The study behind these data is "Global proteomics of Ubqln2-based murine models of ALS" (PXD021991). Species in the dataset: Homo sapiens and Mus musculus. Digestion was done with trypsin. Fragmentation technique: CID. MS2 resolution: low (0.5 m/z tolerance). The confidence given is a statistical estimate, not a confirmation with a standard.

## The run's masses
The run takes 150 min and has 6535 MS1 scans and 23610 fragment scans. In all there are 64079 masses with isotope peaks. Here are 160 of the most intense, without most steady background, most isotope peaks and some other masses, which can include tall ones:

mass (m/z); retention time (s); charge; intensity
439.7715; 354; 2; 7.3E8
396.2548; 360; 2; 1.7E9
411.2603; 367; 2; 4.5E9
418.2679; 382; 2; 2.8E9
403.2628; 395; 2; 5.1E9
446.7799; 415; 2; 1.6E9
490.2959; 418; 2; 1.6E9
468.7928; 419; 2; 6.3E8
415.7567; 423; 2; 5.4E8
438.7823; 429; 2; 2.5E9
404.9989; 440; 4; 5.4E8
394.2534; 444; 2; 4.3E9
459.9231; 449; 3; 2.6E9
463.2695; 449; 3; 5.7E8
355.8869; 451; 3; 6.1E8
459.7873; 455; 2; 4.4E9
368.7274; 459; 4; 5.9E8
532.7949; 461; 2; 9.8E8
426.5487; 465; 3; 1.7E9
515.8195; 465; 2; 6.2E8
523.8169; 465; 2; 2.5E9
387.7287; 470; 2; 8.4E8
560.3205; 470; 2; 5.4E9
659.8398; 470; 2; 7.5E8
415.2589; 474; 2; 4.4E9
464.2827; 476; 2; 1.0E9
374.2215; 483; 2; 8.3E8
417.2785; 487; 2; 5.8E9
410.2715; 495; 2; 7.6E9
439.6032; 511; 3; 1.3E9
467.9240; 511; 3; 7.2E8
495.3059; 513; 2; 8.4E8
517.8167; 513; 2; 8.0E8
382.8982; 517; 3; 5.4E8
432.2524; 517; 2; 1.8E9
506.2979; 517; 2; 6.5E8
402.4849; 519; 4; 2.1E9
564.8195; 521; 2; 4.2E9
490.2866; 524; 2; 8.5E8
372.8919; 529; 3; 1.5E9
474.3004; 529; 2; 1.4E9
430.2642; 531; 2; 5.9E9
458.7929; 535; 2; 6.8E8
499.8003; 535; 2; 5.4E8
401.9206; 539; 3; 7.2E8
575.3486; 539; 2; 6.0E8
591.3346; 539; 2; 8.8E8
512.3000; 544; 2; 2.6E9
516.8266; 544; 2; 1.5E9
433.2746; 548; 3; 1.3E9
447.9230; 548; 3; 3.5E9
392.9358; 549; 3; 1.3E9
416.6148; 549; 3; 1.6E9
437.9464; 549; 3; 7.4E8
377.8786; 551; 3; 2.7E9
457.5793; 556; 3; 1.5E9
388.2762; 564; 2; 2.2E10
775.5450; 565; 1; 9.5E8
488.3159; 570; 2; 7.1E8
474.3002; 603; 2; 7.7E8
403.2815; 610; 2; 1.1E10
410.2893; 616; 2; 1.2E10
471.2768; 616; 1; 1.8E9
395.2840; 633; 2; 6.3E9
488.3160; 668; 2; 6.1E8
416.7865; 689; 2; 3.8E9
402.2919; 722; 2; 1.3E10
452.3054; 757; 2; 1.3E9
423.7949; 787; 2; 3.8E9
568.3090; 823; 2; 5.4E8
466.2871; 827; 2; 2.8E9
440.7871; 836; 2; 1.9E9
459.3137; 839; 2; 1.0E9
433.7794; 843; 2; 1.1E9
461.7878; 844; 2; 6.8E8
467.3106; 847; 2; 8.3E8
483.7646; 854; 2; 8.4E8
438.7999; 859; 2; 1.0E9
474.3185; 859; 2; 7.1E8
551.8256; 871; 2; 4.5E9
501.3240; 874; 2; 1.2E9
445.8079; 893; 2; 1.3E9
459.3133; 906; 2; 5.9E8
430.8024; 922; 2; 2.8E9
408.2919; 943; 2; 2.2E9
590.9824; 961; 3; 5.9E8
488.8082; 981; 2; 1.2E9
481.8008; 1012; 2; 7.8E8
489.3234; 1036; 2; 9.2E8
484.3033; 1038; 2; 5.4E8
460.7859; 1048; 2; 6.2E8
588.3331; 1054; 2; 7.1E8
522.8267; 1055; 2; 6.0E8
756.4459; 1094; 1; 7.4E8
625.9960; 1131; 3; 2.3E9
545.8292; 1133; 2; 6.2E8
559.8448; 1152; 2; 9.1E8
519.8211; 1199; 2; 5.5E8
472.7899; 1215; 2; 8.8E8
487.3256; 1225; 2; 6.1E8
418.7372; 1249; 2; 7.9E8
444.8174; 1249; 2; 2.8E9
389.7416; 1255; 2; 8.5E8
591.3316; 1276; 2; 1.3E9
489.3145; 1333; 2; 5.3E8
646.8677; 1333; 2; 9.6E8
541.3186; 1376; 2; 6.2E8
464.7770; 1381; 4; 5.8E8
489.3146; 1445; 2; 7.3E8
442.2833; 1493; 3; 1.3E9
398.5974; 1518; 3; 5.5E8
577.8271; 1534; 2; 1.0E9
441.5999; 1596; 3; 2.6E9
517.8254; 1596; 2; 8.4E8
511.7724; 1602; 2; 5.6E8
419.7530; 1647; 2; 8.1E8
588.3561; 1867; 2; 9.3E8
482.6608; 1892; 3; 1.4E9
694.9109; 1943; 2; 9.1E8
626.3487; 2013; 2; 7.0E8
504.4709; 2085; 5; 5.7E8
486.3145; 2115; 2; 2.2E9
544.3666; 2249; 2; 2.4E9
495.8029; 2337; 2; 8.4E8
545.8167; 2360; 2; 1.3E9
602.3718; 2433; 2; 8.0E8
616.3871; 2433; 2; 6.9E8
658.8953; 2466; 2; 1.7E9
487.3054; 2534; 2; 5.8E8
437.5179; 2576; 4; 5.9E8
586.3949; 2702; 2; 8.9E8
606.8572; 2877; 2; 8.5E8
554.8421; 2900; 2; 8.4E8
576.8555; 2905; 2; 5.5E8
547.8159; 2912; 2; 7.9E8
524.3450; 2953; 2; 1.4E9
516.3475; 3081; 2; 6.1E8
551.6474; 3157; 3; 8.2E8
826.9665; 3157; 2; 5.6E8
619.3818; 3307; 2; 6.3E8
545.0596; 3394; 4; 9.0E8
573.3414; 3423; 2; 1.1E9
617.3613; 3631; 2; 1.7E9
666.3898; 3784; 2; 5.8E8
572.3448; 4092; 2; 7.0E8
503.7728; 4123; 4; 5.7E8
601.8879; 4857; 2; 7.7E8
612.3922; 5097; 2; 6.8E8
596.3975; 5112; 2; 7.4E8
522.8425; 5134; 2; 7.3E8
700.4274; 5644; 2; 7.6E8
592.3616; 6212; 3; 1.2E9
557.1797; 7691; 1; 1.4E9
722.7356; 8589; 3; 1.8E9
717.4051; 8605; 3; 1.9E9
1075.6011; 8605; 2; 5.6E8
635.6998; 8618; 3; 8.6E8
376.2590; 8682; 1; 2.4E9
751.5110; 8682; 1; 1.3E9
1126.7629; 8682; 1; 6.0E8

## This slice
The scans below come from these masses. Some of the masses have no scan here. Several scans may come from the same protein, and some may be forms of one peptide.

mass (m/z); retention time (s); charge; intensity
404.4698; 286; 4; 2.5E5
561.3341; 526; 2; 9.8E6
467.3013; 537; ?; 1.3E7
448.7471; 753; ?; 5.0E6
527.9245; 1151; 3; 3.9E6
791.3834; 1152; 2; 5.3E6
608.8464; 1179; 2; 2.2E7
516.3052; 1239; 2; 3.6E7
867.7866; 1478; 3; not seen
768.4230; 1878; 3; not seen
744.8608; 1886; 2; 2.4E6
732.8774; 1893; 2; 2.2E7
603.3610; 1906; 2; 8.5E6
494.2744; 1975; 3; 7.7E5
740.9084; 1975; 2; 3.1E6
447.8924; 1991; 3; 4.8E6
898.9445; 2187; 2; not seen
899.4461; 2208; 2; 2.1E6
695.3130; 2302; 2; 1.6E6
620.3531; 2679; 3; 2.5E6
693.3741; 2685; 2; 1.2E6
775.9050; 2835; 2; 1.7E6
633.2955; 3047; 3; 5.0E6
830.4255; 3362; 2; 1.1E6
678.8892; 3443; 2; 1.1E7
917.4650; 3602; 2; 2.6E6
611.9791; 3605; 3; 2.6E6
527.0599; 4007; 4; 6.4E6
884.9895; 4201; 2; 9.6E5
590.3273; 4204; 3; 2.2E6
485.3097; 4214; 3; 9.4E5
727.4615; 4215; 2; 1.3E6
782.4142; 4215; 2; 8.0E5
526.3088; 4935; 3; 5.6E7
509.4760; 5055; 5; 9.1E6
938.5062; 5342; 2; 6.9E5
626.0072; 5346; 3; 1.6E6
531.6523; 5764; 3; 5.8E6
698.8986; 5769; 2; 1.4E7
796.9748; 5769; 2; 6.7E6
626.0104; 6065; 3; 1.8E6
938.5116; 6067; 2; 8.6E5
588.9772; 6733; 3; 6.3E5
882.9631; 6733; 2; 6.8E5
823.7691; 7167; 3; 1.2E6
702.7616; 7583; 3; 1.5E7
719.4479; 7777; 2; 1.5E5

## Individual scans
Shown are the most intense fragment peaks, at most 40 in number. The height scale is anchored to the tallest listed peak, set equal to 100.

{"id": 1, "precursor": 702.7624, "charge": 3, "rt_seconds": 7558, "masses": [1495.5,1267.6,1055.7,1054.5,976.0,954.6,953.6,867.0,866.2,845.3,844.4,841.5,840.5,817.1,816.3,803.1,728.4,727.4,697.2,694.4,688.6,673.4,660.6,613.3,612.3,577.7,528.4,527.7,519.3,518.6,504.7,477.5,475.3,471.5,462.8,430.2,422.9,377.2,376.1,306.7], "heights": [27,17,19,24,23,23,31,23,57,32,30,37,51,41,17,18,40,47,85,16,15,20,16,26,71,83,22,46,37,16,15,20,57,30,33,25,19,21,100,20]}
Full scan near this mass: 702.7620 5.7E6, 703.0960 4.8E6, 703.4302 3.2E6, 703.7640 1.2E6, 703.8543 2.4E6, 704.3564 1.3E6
Proposed sequence: [+229.1629]-TVSGVNGPLVILDHVK[+229.1629] 0.99
What each peak is: {"306.7": "y3 2+", "376.1": "y1", "377.2": "y1 M+1", "422.9": "b7 2+", "430.2": "b2", "471.5": "b8 2+", "475.3": "y2", "477.5": "y6 2+", "527.7": "b9 2+", "577.7": "b10 2+", "612.3": "y3", "613.3": "y3 M+1", "660.6": "y10 2+", "673.4": "b5", "727.4": "y4", "816.3": "b14 2+", "840.5": "y5", "844.4": "b7", "866.2": "b15 2+", "953.6": "y6", "954.6": "y6 M+1", "1054.5": "b9", "1055.7": "b9 M+1"}

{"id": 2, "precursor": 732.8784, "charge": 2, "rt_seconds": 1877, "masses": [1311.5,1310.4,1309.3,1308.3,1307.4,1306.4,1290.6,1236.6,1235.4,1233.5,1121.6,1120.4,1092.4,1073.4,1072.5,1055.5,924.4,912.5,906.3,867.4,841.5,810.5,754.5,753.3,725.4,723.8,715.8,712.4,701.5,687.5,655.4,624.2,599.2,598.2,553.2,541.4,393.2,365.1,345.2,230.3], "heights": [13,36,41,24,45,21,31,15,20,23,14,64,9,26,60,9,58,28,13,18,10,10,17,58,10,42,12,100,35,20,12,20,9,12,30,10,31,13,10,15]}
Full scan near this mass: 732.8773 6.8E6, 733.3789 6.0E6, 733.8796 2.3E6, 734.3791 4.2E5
Proposed sequence: [+229.1629]-YC[+57.0215]AEGGGPVLGR 0.99
What each peak is: {"345.2": "y3", "365.1": "a1", "393.2": "b1", "541.4": "y5", "553.2": "b2", "598.2": "y6", "624.2": "b3", "655.4": "y7", "712.4": "y8", "723.8": "prec-H2O 2+", "725.4": "a4", "753.3": "b4", "754.5": "b4 M+1", "810.5": "b5", "841.5": "y9", "867.4": "b6", "906.3": "b7-H2O", "912.5": "y10", "924.4": "b7", "1055.5": "y11-NH3", "1072.5": "y11", "1073.4": "y11 M+1", "1120.4": "b9", "1121.6": "b9 M+1", "1233.5": "b10", "1290.6": "b11"}

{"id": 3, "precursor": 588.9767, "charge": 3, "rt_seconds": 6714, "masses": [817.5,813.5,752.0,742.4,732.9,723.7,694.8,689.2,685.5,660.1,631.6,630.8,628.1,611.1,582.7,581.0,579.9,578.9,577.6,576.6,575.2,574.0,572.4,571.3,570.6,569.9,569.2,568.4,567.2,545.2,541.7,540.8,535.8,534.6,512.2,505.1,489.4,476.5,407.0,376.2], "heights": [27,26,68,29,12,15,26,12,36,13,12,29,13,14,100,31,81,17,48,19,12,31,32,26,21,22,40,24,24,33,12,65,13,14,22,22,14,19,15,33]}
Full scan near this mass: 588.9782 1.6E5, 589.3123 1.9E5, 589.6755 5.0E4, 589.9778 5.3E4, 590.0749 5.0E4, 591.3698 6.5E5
Proposed sequence: [+229.1629]-NSPDLGPIGGPPNGML 0.90
What each peak is: {"540.8": "b9 2+", "569.2": "b10 2+", "685.5": "y7", "723.7": "b13 2+", "742.4": "y8", "752.0": "b14 2+", "813.5": "b6", "817.5": "b15 2+"}

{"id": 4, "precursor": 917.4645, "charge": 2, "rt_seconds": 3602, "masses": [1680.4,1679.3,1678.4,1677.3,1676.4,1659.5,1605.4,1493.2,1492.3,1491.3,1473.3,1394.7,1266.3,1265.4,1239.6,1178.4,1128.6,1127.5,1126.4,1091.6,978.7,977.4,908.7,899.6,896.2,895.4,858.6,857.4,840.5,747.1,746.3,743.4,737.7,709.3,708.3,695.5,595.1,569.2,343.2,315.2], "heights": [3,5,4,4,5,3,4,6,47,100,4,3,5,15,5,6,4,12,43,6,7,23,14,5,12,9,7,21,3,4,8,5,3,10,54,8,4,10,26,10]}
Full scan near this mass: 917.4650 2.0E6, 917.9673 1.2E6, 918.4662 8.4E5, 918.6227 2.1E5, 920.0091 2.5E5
Proposed sequence: [+229.1629]-LPESSNPGDLTMTSR 0.99
What each peak is: {"315.2": "a1", "343.2": "b1", "569.2": "b3", "708.3": "y6", "709.3": "y6 M+1", "743.4": "b5", "746.3": "y14 2+", "840.5": "b6-NH3", "857.4": "b6", "858.6": "b6 M+1", "908.7": "prec-H2O 2+", "977.4": "y9", "1126.4": "b9", "1127.5": "b9 M+1", "1178.4": "y11", "1239.6": "b10", "1265.4": "y12", "1266.3": "y12 M+1", "1394.7": "y13"}

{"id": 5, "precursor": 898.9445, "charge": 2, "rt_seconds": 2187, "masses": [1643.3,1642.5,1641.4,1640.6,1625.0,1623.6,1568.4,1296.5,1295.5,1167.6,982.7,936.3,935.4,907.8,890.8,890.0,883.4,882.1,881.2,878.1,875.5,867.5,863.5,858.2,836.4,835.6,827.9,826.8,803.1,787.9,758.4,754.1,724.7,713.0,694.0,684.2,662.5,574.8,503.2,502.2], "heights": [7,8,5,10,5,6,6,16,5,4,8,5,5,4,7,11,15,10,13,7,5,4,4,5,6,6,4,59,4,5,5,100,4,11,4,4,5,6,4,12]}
Proposed sequence: [+229.1629]-GASFGSAGASGSEPVMR 0.60
What each peak is: {"502.2": "y4", "503.2": "y4 M+1", "574.8": "y12 2+", "758.4": "y7-NH3", "890.0": "prec-H2O 2+", "935.4": "b9", "1295.5": "b13"}

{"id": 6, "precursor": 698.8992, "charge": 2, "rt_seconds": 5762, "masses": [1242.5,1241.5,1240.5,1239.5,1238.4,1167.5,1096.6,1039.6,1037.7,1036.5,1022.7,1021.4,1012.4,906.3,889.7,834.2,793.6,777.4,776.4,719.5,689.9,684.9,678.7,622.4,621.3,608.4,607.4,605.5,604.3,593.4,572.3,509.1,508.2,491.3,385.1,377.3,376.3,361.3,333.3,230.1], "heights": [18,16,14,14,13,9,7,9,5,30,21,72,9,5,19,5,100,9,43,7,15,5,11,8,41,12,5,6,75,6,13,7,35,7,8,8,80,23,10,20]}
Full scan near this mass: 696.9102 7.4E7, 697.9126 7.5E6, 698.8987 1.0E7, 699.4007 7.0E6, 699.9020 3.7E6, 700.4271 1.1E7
Proposed sequence: [+229.1629]-MFIGDLDK[+229.1629] 0.99
What each peak is: {"333.3": "a1", "361.3": "b1", "376.3": "y1", "377.3": "y1 M+1", "491.3": "y2", "508.2": "b2", "509.1": "b2 M+1", "593.4": "a3", "604.3": "y3", "621.3": "b3", "622.4": "b3 M+1", "689.9": "prec-H2O 2+", "719.5": "y4", "776.4": "y5", "777.4": "y5 M+1", "793.6": "b5", "889.7": "y6", "906.3": "b6", "1021.4": "b7", "1036.5": "y7", "1037.7": "y7 M+1"}

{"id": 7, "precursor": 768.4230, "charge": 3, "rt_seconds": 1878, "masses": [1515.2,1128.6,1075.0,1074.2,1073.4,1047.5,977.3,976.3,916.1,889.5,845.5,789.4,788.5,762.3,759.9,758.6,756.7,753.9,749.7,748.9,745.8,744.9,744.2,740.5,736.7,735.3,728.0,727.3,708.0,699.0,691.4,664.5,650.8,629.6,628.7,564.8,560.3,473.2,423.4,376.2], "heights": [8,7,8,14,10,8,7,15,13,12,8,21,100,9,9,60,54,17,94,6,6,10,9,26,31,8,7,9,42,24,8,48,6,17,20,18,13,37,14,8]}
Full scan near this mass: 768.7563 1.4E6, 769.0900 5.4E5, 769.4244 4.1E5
Proposed sequence: [+229.1629]-EK[+229.1629]EPGEQASTPMSPK[+229.1629] 0.99
What each peak is: {"376.2": "y1", "423.4": "b3 2+", "473.2": "y2", "560.3": "y3", "564.8": "b6 2+", "628.7": "b7 2+", "664.5": "b8 2+", "691.4": "y4", "699.0": "b9-H2O 2+", "708.0": "b9 2+", "758.6": "b10 2+", "788.5": "y5", "789.4": "y5 M+1", "845.5": "b3", "889.5": "y6", "916.1": "b13 2+", "976.3": "y7", "977.3": "y7 M+1", "1047.5": "y8", "1128.6": "b6"}

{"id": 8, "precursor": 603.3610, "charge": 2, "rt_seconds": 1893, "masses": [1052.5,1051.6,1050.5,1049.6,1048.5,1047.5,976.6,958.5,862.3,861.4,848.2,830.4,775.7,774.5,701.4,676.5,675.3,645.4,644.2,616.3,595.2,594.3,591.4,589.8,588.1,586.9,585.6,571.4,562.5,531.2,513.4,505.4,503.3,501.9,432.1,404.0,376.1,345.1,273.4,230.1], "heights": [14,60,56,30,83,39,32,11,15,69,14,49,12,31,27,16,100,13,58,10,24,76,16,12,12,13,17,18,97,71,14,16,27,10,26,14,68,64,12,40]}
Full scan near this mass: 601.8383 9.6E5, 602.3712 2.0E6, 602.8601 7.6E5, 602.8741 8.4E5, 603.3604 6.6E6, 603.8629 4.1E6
Proposed sequence: [+229.1629]-DSVLGEK[+229.1629] 0.99
What each peak is: {"345.1": "b1", "376.1": "y1", "404.0": "a2", "432.1": "b2", "503.3": "a3", "505.4": "y2", "513.4": "b3-H2O", "531.2": "b3", "562.5": "y3", "594.3": "prec-H2O 2+", "616.3": "a4", "644.2": "b4", "645.4": "b4 M+1", "675.3": "y4", "676.5": "y4 M+1", "701.4": "b5", "774.5": "y5", "775.7": "y5 M+1", "830.4": "b6", "861.4": "y6", "862.3": "y6 M+1"}

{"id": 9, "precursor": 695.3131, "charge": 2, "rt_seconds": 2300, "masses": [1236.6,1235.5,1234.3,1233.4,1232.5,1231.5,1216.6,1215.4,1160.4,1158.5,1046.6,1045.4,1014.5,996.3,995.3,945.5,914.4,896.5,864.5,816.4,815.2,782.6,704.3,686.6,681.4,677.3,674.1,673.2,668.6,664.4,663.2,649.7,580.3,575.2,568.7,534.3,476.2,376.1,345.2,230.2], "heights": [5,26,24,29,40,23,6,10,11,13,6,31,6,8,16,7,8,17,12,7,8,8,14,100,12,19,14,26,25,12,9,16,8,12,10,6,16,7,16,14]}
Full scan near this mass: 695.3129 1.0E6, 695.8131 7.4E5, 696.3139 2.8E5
Proposed sequence: [+229.1629]-DMVEC[+57.0215]MYGR 0.99
What each peak is: {"345.2": "b1", "476.2": "b2", "575.2": "b3", "686.6": "prec-H2O 2+", "704.3": "b4", "815.2": "y6", "864.5": "b5", "914.4": "y7", "995.3": "b6", "996.3": "b6 M+1", "1045.4": "y8", "1046.6": "y8 M+1", "1158.5": "b7", "1215.4": "b8", "1216.6": "b8 M+1"}

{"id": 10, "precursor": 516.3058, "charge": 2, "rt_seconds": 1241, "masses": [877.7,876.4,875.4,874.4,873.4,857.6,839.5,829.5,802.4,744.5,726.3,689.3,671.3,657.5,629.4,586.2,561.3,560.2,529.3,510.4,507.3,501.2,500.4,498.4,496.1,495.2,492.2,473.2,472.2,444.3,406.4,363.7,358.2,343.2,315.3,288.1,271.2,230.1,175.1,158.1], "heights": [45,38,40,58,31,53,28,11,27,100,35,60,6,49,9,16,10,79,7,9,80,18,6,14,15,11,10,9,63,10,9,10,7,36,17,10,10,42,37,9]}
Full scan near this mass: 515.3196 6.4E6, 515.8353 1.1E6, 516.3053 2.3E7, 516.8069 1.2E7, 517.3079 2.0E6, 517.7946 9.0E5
Proposed sequence: [+229.1629]-LEGGASLR 0.99
What each peak is: {"158.1": "y1-NH3", "175.1": "y1", "271.2": "y2-NH3", "288.1": "y2", "315.3": "a1", "343.2": "b1", "358.2": "y3-NH3", "444.3": "a2", "472.2": "b2", "473.2": "b2 M+1", "501.2": "a3", "507.3": "prec-H2O 2+", "529.3": "b3", "560.2": "y6", "561.3": "y6 M+1", "586.2": "b4", "657.5": "b5", "671.3": "y7-H2O", "689.3": "y7", "726.3": "b6-H2O", "744.5": "b6", "839.5": "b7-H2O", "857.6": "b7"}

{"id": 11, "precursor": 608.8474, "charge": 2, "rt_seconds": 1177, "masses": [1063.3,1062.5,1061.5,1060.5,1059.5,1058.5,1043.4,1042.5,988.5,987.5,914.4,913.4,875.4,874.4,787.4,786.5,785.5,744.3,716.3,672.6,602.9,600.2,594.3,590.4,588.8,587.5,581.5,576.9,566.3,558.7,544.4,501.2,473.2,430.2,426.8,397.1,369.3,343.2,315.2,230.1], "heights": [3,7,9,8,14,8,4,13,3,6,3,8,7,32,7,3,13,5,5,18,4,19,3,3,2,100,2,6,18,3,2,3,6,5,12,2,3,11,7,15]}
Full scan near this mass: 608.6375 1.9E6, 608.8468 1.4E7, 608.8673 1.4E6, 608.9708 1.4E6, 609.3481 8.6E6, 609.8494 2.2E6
Proposed sequence: [+229.1629]-ISAGNIQER 0.99
What each peak is: {"315.2": "a1", "343.2": "b1", "430.2": "b2", "473.2": "a3", "501.2": "b3", "672.6": "b5", "716.3": "y6", "785.5": "b6", "786.5": "b6 M+1", "787.4": "y7", "874.4": "y8", "875.4": "y8 M+1", "913.4": "b7", "914.4": "b7 M+1", "1042.5": "b8", "1043.4": "b8 M+1"}

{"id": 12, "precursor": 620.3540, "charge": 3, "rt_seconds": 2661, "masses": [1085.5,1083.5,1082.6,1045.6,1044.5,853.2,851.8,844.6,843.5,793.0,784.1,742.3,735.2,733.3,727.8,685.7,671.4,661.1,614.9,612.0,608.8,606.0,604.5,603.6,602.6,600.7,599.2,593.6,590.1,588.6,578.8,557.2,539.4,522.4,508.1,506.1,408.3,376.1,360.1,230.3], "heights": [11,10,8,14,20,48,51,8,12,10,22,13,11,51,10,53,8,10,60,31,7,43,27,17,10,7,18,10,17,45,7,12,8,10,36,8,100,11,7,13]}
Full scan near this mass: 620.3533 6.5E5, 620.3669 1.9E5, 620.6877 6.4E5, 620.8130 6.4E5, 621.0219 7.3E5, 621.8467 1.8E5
Proposed sequence: unknown

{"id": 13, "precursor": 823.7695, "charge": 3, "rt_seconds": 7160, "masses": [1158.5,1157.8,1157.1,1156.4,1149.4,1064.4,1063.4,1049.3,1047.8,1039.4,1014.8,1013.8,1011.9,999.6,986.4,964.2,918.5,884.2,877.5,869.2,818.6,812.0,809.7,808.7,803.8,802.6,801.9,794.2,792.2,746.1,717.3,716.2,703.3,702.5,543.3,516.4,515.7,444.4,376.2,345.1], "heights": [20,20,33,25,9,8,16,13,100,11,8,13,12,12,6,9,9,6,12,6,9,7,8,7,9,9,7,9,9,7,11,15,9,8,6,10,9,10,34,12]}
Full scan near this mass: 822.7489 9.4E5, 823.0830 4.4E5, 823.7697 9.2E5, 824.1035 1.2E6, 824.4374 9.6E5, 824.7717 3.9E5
Proposed sequence: [+229.1629]-DVVC[+57.0215]YLSLMETGRPQDK[+229.1629] 0.99
What each peak is: {"345.1": "b1", "376.2": "y1", "515.7": "y7 2+", "543.3": "b3", "702.5": "y10 2+", "703.3": "b4", "716.2": "y4", "746.1": "y11 2+", "802.6": "y12 2+", "877.5": "b13 2+", "884.2": "y13 2+", "964.2": "y14 2+", "1013.8": "y15 2+", "1047.8": "b16 2+", "1063.4": "y16 2+"}

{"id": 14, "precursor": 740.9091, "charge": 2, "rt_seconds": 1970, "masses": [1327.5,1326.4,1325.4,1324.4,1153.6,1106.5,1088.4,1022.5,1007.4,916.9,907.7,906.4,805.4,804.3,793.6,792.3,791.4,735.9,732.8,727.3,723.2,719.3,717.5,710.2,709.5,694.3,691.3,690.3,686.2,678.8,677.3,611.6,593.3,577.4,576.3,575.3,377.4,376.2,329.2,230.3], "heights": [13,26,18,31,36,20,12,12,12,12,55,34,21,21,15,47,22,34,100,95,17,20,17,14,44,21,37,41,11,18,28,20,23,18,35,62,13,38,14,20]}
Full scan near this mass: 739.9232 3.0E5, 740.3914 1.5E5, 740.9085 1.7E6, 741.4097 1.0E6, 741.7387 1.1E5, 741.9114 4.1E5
Proposed sequence: [+229.1629]-VMDN[+0.9840]NTTVK[+229.1629] 0.98
What each peak is: {"329.2": "b1", "376.2": "y1", "377.4": "y1 M+1", "575.3": "b3", "677.3": "y4", "690.3": "b4", "732.8": "prec-NH3 2+", "791.4": "y5", "804.3": "b5", "906.4": "y6", "1088.4": "b8-NH3"}

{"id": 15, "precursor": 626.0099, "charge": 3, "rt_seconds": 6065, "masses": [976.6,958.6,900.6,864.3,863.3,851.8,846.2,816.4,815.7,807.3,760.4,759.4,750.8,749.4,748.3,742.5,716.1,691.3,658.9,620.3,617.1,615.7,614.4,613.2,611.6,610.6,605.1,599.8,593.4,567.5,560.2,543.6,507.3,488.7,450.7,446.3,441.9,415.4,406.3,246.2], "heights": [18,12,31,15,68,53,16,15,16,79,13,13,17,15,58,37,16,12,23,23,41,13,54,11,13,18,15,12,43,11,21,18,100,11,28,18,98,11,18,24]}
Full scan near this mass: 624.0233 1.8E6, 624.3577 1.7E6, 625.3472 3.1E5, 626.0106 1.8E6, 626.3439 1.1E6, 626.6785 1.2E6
Proposed sequence: [+229.1629]-IQTGISAIDGMNSIAR 0.99
What each peak is: {"246.2": "y2", "446.3": "y4", "488.7": "y9 2+", "507.3": "b8 2+", "560.2": "y5", "593.4": "b10 2+", "620.3": "prec-H2O 3+", "658.9": "b11 2+", "691.3": "y6", "716.1": "b12 2+", "742.5": "b5", "748.3": "y7", "749.4": "y7 M+1", "759.4": "b13 2+", "816.4": "b14 2+", "851.8": "b15 2+", "863.3": "y8", "864.3": "y8 M+1", "900.6": "b7", "976.6": "y9"}

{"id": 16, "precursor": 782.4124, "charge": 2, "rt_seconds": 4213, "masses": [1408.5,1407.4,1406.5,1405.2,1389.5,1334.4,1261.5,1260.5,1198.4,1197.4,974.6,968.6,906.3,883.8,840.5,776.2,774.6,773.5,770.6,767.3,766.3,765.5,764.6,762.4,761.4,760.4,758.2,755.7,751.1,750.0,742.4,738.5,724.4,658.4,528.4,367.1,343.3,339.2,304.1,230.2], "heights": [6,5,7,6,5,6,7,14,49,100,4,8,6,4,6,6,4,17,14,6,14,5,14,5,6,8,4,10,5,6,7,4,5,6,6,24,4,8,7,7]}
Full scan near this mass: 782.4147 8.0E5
Proposed sequence: [+229.1629]-HPFILMYEER 0.90
What each peak is: {"304.1": "y2", "339.2": "a1", "367.1": "b1", "724.4": "b4", "773.5": "prec-H2O 2+", "840.5": "y6", "968.6": "b6", "1197.4": "y9", "1198.4": "y9 M+1", "1260.5": "b8", "1261.5": "b8 M+1", "1389.5": "b9"}

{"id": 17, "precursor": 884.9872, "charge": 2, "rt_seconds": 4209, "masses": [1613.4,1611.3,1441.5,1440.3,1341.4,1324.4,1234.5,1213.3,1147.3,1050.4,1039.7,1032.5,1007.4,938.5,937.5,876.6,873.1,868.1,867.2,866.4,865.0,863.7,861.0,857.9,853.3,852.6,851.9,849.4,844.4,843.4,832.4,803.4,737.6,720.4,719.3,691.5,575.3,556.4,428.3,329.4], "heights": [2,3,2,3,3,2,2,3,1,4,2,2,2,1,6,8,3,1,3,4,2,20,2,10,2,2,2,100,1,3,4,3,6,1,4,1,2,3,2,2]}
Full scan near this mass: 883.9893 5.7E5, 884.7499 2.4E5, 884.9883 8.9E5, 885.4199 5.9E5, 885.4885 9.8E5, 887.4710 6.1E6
Proposed sequence: [+229.1629]-VVQYLAENC[+57.0215]SK[+229.1629] 0.99
What each peak is: {"329.4": "b1", "428.3": "b2", "556.4": "b3", "832.4": "b5", "849.4": "y5-NH3", "866.4": "y5", "937.5": "y6", "938.5": "y6 M+1", "1050.4": "y7", "1213.3": "y8"}

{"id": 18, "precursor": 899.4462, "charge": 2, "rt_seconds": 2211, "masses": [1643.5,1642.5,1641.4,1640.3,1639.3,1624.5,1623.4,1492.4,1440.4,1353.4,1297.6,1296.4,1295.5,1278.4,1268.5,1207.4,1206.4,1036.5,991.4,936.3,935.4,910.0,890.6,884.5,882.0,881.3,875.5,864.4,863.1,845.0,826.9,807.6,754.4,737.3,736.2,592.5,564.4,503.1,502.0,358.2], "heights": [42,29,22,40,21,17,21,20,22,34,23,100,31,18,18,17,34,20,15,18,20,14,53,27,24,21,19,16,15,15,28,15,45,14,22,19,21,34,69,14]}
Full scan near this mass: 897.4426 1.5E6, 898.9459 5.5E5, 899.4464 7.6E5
Proposed sequence: [+229.1629]-GASFGSAGASGSEPVMR picked at isotope +1 0.85
What each peak is: {"358.2": "b2", "502.0": "y4", "592.5": "b4", "736.2": "b6", "807.6": "b7", "864.4": "b8", "890.6": "prec-NH3 2+", "935.4": "b9", "1295.5": "b13"}

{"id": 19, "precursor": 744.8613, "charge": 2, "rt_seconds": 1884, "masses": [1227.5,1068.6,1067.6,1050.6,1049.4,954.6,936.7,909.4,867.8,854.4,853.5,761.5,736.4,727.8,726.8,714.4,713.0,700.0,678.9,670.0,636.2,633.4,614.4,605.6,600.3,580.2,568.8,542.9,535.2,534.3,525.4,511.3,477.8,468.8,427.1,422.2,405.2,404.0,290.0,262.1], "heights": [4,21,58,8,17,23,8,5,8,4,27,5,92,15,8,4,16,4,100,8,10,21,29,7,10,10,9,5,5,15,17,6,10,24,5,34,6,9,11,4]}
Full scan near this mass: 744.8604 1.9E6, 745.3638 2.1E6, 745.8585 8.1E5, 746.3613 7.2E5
Proposed sequence: [+229.1629]-VNHC[+57.0215]LTIC[+57.0215]EN 0.99
What each peak is: {"262.1": "y2", "404.0": "y3-H2O", "422.2": "y3", "477.8": "b6 2+", "534.3": "b7 2+", "580.2": "b3", "614.4": "b8 2+", "636.2": "y5", "678.9": "b9 2+", "853.5": "b5", "854.4": "b5 M+1", "909.4": "y7", "954.6": "b6", "1049.4": "b7-H2O", "1067.6": "b7", "1068.6": "b7 M+1", "1227.5": "b8"}

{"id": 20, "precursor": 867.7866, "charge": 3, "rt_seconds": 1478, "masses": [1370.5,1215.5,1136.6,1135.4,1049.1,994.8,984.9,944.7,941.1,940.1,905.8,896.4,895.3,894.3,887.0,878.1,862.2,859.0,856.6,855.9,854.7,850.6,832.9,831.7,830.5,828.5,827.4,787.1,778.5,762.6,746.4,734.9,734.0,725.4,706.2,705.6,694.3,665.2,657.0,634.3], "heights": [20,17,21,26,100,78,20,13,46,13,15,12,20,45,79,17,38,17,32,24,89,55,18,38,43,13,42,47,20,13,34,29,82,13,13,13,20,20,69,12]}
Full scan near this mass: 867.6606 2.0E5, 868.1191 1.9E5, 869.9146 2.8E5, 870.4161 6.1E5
Proposed sequence: [+229.1629]-SQPNHTPSGPPGPSSNPVSNGK[+229.1629] 0.90
What each peak is: {"634.3": "y4", "665.2": "b11 2+", "694.3": "b12 2+", "734.0": "y13 2+", "762.6": "y14 2+ or y21 3+", "830.5": "y6", "854.7": "y16 2+", "894.3": "b6", "895.3": "b6 M+1", "944.7": "y7", "984.9": "b18 2+", "1135.4": "b9", "1215.5": "y10"}

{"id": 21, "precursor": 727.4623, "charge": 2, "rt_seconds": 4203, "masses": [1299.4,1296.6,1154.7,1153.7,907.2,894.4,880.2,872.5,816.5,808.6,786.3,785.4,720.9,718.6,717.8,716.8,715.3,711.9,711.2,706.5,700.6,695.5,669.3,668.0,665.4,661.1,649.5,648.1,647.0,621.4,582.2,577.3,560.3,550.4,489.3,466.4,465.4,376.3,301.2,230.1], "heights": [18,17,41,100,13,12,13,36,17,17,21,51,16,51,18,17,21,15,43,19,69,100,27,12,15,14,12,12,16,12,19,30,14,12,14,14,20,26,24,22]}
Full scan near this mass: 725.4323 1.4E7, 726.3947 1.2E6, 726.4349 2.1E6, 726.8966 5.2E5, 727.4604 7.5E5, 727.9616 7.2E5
Proposed sequence: [+229.1629]-APALSPQALK[+229.1629] 0.99
What each peak is: {"301.2": "b1", "376.3": "y1", "489.3": "y2", "560.3": "y3", "577.3": "y9 2+", "582.2": "b4", "669.3": "b5", "718.6": "prec-H2O 2+", "785.4": "y5", "786.3": "y5 M+1", "872.5": "y6", "894.4": "b7", "1153.7": "y9", "1154.7": "y9 M+1"}

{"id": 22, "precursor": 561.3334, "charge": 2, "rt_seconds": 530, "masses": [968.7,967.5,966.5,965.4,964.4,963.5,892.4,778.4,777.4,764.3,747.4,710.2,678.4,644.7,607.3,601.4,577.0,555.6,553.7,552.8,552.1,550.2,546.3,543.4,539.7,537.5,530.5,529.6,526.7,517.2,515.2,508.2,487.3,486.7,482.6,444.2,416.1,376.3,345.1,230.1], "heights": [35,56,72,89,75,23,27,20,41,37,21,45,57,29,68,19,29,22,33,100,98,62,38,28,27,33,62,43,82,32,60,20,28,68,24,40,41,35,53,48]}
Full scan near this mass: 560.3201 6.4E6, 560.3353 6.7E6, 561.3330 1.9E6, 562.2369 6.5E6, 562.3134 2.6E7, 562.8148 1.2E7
Proposed sequence: [+229.1629]-DVAGSSK[+229.1629] 0.98
What each peak is: {"345.1": "b1", "376.3": "y1", "416.1": "a2", "444.2": "b2", "487.3": "a3", "515.2": "b3", "550.2": "y3", "552.1": "prec-H2O 2+", "607.3": "y4", "678.4": "y5", "777.4": "y6", "778.4": "y6 M+1"}

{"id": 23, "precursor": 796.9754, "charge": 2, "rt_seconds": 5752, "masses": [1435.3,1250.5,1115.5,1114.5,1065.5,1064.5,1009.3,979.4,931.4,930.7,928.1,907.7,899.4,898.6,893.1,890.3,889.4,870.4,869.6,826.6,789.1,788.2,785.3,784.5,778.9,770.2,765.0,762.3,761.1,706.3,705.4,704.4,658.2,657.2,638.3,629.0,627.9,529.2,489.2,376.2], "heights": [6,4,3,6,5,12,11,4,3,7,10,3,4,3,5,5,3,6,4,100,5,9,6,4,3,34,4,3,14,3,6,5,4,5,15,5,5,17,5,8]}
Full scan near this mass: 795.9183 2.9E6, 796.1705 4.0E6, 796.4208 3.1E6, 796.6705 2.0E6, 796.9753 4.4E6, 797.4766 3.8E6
Proposed sequence: [+229.1629]-LADNFVTNIK[+229.1629] 0.90
What each peak is: {"376.2": "y1", "489.2": "y2", "529.2": "b3", "704.4": "y4", "788.2": "prec-H2O 2+", "889.4": "b6", "1064.5": "y7", "1065.5": "y7 M+1", "1250.5": "y9"}

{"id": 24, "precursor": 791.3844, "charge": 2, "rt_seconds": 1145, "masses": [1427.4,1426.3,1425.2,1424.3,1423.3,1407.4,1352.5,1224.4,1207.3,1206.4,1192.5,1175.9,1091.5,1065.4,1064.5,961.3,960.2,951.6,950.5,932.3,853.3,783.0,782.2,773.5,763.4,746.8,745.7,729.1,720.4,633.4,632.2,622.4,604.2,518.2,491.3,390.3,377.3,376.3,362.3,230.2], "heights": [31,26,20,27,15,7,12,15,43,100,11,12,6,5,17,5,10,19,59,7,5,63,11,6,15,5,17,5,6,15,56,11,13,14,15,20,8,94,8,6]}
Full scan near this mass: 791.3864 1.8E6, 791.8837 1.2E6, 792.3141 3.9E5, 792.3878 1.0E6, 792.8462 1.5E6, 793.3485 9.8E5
Proposed sequence: [+229.1629]-C[+57.0215]QNPAC[+57.0215]MDK[+229.1629] 0.99
What each peak is: {"362.3": "a1", "376.3": "y1", "377.3": "y1 M+1", "390.3": "b1", "491.3": "y2", "518.2": "b2", "604.2": "a3", "622.4": "y3", "632.2": "b3", "633.4": "b3 M+1", "853.3": "y5", "950.5": "y6", "951.6": "y6 M+1", "1064.5": "y7", "1065.4": "y7 M+1", "1091.5": "b7", "1192.5": "y8", "1206.4": "b8", "1207.3": "b8 M+1"}

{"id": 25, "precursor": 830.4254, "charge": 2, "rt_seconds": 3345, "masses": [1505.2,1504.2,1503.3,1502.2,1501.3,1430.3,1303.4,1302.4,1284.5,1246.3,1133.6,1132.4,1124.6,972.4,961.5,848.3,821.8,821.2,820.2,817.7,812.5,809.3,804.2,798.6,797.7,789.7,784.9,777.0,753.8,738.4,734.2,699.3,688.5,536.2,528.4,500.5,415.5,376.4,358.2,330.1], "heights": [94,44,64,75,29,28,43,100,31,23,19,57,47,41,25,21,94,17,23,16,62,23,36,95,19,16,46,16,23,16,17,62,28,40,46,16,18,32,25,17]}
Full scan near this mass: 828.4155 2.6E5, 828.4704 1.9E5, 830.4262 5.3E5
Proposed sequence: [+229.1629]-QGLC[+57.0215]C[+57.0215]IYC[+57.0215]K[+229.1629] 0.99
What each peak is: {"330.1": "a1", "358.2": "b1", "376.4": "y1", "500.5": "a3", "528.4": "b3", "536.2": "y2", "688.5": "b4", "699.3": "y3", "812.5": "y4", "821.8": "prec-H2O 2+", "848.3": "b5", "961.5": "b6", "972.4": "y5", "1124.6": "b7", "1132.4": "y6", "1284.5": "b8", "1302.4": "y8", "1303.4": "y8 M+1"}

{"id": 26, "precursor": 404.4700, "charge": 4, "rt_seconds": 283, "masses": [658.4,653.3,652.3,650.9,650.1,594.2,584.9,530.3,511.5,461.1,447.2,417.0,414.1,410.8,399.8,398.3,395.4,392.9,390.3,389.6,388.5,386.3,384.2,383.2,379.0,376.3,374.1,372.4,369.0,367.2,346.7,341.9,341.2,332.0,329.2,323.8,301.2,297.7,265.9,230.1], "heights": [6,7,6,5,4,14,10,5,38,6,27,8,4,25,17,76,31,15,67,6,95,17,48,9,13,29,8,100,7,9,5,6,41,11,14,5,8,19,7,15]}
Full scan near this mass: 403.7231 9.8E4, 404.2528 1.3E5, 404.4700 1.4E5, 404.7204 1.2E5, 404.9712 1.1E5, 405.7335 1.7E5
Proposed sequence: [+229.1629]-HGPHHPEM[+15.9949]AK[+229.1629] 0.98
What each peak is: {"297.7": "y3 2+", "341.2": "b7 3+", "367.2": "b1", "376.3": "y1", "390.3": "b8 3+", "398.3": "b5 2+", "410.8": "y5 2+", "417.0": "y9 3+", "447.2": "y2", "511.5": "b7 2+", "584.9": "b8 2+", "594.2": "y3", "658.4": "b4"}

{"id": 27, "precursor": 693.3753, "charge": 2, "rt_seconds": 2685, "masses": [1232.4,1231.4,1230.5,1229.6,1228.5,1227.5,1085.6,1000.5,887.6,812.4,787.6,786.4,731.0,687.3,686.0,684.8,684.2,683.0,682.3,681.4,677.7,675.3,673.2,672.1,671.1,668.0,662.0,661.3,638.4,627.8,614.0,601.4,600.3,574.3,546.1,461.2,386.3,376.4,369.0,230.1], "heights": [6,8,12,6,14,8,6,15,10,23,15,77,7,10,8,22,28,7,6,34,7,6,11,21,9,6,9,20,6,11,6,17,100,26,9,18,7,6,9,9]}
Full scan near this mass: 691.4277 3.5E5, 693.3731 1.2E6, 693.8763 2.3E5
Proposed sequence: [+229.1629]-AC[+57.0215]IPDTIPNR 0.99
What each peak is: {"386.3": "y3", "461.2": "b2", "574.3": "b3", "600.3": "y5", "601.4": "y5 M+1", "684.2": "prec-H2O 2+", "786.4": "b5", "812.4": "y7", "887.6": "b6", "1000.5": "b7", "1085.6": "y9"}

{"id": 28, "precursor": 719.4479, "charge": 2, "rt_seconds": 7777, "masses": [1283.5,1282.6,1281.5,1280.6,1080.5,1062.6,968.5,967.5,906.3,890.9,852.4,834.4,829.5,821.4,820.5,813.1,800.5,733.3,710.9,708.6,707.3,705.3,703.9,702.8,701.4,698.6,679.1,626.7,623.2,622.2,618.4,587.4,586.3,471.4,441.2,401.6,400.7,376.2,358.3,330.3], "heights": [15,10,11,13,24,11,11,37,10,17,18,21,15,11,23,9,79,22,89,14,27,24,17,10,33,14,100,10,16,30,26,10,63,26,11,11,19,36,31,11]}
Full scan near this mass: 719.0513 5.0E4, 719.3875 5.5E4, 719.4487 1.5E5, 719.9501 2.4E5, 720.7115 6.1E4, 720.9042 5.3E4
Proposed sequence: [+229.1629]-QLFSFPIK[+229.1629] 0.99
What each peak is: {"330.3": "a1", "358.3": "b1 or y1-H2O", "376.2": "y1", "471.4": "b2", "586.3": "y3", "587.4": "y3 M+1", "618.4": "b3", "705.3": "b4", "710.9": "prec-H2O 2+", "733.3": "y4", "820.5": "y5", "821.4": "y5 M+1", "834.4": "b5-H2O", "852.4": "b5", "967.5": "y6", "968.5": "y6 M+1", "1062.6": "b7", "1080.5": "y7"}

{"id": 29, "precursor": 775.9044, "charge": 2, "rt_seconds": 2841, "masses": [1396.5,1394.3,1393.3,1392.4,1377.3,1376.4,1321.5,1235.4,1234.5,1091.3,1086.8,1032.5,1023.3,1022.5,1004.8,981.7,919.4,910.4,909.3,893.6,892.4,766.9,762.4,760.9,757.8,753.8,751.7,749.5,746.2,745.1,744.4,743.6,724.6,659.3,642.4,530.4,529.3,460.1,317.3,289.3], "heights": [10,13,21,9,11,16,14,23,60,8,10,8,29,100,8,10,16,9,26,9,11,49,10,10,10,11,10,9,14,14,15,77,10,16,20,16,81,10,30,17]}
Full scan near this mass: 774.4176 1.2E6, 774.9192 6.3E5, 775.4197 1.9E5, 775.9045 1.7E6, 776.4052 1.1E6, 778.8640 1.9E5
Proposed sequence: [+229.1629]-SPDIYGGLSGAER 0.99
What each peak is: {"289.3": "a1", "317.3": "b1", "529.3": "b3", "530.4": "b3 M+1", "642.4": "b4", "746.2": "y8", "766.9": "prec-H2O 2+", "892.4": "y9-NH3", "909.3": "y9", "910.4": "y9 M+1", "919.4": "b7", "1022.5": "y10", "1023.3": "y10 M+1", "1032.5": "b8", "1091.3": "a9", "1234.5": "y12", "1235.4": "y12 M+1", "1376.4": "b12", "1377.3": "b12 M+1"}

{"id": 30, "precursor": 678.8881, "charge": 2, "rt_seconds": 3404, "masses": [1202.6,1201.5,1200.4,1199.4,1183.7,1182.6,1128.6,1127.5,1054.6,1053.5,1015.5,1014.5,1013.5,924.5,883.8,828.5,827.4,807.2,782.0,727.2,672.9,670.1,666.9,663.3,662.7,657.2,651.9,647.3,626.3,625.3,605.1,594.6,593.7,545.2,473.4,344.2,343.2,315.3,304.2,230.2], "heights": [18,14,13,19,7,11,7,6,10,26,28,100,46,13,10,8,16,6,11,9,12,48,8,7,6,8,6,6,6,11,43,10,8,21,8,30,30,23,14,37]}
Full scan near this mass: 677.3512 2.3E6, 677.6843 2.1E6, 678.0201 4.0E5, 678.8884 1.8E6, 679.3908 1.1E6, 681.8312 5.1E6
Proposed sequence: [+229.1629]-NPAISLVEER 0.98
What each peak is: {"304.2": "y2", "625.3": "b4", "670.1": "prec-H2O 2+", "827.4": "y7-H2O", "828.5": "y7-H2O M+1", "924.5": "b7", "1013.5": "y9", "1053.5": "b8", "1054.6": "b8 M+1", "1182.6": "b9", "1183.7": "b9 M+1"}

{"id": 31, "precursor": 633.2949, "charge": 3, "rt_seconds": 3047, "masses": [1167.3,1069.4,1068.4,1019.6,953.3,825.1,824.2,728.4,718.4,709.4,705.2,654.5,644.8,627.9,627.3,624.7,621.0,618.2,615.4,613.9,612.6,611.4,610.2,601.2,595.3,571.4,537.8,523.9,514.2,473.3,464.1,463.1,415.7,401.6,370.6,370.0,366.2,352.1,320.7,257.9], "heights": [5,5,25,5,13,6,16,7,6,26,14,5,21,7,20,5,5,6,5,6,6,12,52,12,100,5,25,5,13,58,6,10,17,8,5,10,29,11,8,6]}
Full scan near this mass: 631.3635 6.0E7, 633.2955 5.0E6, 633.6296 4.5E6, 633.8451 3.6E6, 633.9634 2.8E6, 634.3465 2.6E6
Proposed sequence: [+229.1629]-FHGC[+57.0215]VDEDVFNSSR 0.99
What each peak is: {"366.2": "b4 2+", "415.7": "b5 2+", "463.1": "y4", "473.3": "b6 2+", "514.2": "b2", "537.8": "b7 2+", "571.4": "b3", "595.3": "b8 2+", "610.2": "y5", "627.3": "prec-H2O 3+", "644.8": "b9 2+", "709.4": "b10-H2O 2+ or y6", "718.4": "b10 2+", "824.2": "y7", "825.1": "y7 M+1", "953.3": "y8", "1068.4": "y9", "1069.4": "y9 M+1", "1167.3": "y10"}

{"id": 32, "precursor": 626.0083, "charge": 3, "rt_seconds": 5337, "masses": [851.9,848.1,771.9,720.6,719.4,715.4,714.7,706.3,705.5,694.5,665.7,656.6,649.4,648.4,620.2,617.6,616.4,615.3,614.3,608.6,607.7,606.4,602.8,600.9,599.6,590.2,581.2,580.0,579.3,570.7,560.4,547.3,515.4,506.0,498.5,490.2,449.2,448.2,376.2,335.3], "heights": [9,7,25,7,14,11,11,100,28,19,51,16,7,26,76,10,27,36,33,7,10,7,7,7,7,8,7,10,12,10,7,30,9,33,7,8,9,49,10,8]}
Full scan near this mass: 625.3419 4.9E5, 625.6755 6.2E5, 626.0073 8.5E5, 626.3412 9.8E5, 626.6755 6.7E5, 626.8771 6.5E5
Proposed sequence: [+229.1629]-LLVEDGTAEATVIC[+57.0215]R 0.90
What each peak is: {"335.3": "y2", "448.2": "y3", "449.2": "y3 M+1", "506.0": "b8-H2O 2+", "547.3": "y4", "579.3": "b9 2+", "615.3": "b10 2+", "620.2": "prec-H2O 3+", "648.4": "y5", "649.4": "y5 M+1", "656.6": "b11-H2O 2+ or a4", "665.7": "b11 2+", "715.4": "b12 2+", "719.4": "y6", "720.6": "y6 M+1", "771.9": "b13 2+", "851.9": "b14 2+"}

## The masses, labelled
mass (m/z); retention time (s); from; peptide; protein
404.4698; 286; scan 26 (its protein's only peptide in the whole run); [+229.1629]-HGPHHPEM[+15.9949]AK[+229.1629]; Pigo (rests on one peptide)
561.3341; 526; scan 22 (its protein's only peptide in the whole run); [+229.1629]-DVAGSSK[+229.1629]; Gpatch8 (rests on one peptide)
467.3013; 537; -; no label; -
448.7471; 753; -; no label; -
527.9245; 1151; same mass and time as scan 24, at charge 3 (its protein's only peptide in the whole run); [+229.1629]-C[+57.0215]QNPAC[+57.0215]MDK[+229.1629]; Plekhg5 (rests on one peptide)
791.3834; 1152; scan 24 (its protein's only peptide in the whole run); [+229.1629]-C[+57.0215]QNPAC[+57.0215]MDK[+229.1629]; Plekhg5 (rests on one peptide)
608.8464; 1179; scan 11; [+229.1629]-ISAGNIQER; Prex1
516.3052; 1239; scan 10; [+229.1629]-LEGGASLR; Prex1
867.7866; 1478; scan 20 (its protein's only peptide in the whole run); [+229.1629]-SQPNHTPSGPPGPSSNPVSNGK[+229.1629]; Nabp2 (rests on one peptide)
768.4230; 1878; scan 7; [+229.1629]-EK[+229.1629]EPGEQASTPMSPK[+229.1629]; Htt
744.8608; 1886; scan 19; [+229.1629]-VNHC[+57.0215]LTIC[+57.0215]EN; Htt
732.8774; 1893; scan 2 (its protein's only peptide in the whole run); [+229.1629]-YC[+57.0215]AEGGGPVLGR; Cacnb1 (rests on one peptide)
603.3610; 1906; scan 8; [+229.1629]-DSVLGEK[+229.1629]; Ston2
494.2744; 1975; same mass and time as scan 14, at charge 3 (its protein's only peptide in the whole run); [+229.1629]-VMDN[+0.9840]NTTVK[+229.1629]; Shroom2 (rests on one peptide)
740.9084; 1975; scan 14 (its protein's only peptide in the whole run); [+229.1629]-VMDN[+0.9840]NTTVK[+229.1629]; Shroom2 (rests on one peptide)
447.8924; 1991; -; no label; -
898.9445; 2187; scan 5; [+229.1629]-GASFGSAGASGSEPVMR (uncertain); Ston2, if the peptide is right
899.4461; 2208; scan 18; [+229.1629]-GASFGSAGASGSEPVMR picked at isotope +1; Ston2
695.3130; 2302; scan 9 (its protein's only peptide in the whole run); [+229.1629]-DMVEC[+57.0215]MYGR; PRKG2 (rests on one peptide)
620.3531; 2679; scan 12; no label; -
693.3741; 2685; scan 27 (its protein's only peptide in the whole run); [+229.1629]-AC[+57.0215]IPDTIPNR; TADA2B (rests on one peptide)
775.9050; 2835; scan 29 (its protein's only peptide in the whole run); [+229.1629]-SPDIYGGLSGAER; Klhdc7a (rests on one peptide)
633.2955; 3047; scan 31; [+229.1629]-FHGC[+57.0215]VDEDVFNSSR; Ston2
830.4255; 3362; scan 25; [+229.1629]-QGLC[+57.0215]C[+57.0215]IYC[+57.0215]K[+229.1629]; Dgkg
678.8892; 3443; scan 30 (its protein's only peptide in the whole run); [+229.1629]-NPAISLVEER; Chst1 (rests on one peptide)
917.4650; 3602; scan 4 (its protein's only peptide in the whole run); [+229.1629]-LPESSNPGDLTMTSR; Tmem132b (rests on one peptide)
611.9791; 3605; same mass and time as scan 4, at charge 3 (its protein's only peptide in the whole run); [+229.1629]-LPESSNPGDLTMTSR; Tmem132b (rests on one peptide)
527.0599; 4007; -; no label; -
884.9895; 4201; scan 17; [+229.1629]-VVQYLAENC[+57.0215]SK[+229.1629]; Sgsm2
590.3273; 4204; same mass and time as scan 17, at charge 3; [+229.1629]-VVQYLAENC[+57.0215]SK[+229.1629]; Sgsm2
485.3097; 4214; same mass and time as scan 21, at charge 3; [+229.1629]-APALSPQALK[+229.1629]; Sgsm2
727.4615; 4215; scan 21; [+229.1629]-APALSPQALK[+229.1629]; Sgsm2
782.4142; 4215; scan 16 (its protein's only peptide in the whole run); [+229.1629]-HPFILMYEER; Map2k4 (rests on one peptide)
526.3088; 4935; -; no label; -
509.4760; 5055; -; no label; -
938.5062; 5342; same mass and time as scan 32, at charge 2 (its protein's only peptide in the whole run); [+229.1629]-LLVEDGTAEATVIC[+57.0215]R; Ctc1 (rests on one peptide)
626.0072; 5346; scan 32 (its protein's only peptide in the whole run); [+229.1629]-LLVEDGTAEATVIC[+57.0215]R; Ctc1 (rests on one peptide)
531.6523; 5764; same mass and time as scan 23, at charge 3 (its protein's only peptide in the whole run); [+229.1629]-LADNFVTNIK[+229.1629]; Lrfn5 (rests on one peptide)
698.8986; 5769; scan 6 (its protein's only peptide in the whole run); [+229.1629]-MFIGDLDK[+229.1629]; Shroom2 (or a close relative) (rests on one peptide)
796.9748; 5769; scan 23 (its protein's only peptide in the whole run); [+229.1629]-LADNFVTNIK[+229.1629]; Lrfn5 (rests on one peptide)
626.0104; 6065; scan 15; [+229.1629]-IQTGISAIDGMNSIAR; Atp6v1b2
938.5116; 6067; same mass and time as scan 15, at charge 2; [+229.1629]-IQTGISAIDGMNSIAR; Atp6v1b2
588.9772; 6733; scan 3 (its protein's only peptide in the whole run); [+229.1629]-NSPDLGPIGGPPNGML; Pum2 (rests on one peptide)
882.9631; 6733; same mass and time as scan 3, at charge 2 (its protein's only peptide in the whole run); [+229.1629]-NSPDLGPIGGPPNGML; Pum2 (rests on one peptide)
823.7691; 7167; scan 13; [+229.1629]-DVVC[+57.0215]YLSLMETGRPQDK[+229.1629]; Dgkg
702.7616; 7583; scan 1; [+229.1629]-TVSGVNGPLVILDHVK[+229.1629]; Atp6v1b2
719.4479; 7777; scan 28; [+229.1629]-QLFSFPIK[+229.1629]; Cnot1

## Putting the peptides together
- Scans 1 and 15: 2 peptides of V-type proton ATPase subunit B, brain isoform (Atp6v1b2, P62814). These scans cover residues 49-64 and 170-185 of its 511 residues.
- Scans 6 and 14: 2 peptides of Protein Shroom2 (Shroom2, A2ALU4). These scans cover residues 1070-1078 and 1355-1362 of its 1481 residues. 1 of the peptides could also come from a close relative.
- Scans 7 and 19: 2 peptides of Huntingtin (Htt, P42859). These scans cover residues 79-88 and 1167-1181 of its 3119 residues.
- Scans 8, 18 and 31: 3 peptides of Stonin-2 (Ston2, Q8BZ60). These scans cover residues 644-657, 742-748 and 757-773 of its 895 residues. Scan 5 may belong here too.
- Scans 10 and 11: 2 peptides of Phosphatidylinositol 3,4,5-trisphosphate-dependent Rac exchanger 1 protein (Prex1, Q69ZK0). These scans cover residues 276-284 and 1446-1453 of its 1650 residues.
- Scans 13 and 25: 2 peptides of Diacylglycerol kinase gamma (Dgkg, Q91WG7). These scans cover residues 160-176 and 295-303 of its 788 residues.
- Scans 17 and 21: 2 peptides of Small G protein signaling modulator 2 (Sgsm2, Q80U12). These scans cover residues 119-128 and 144-154 of its 1005 residues.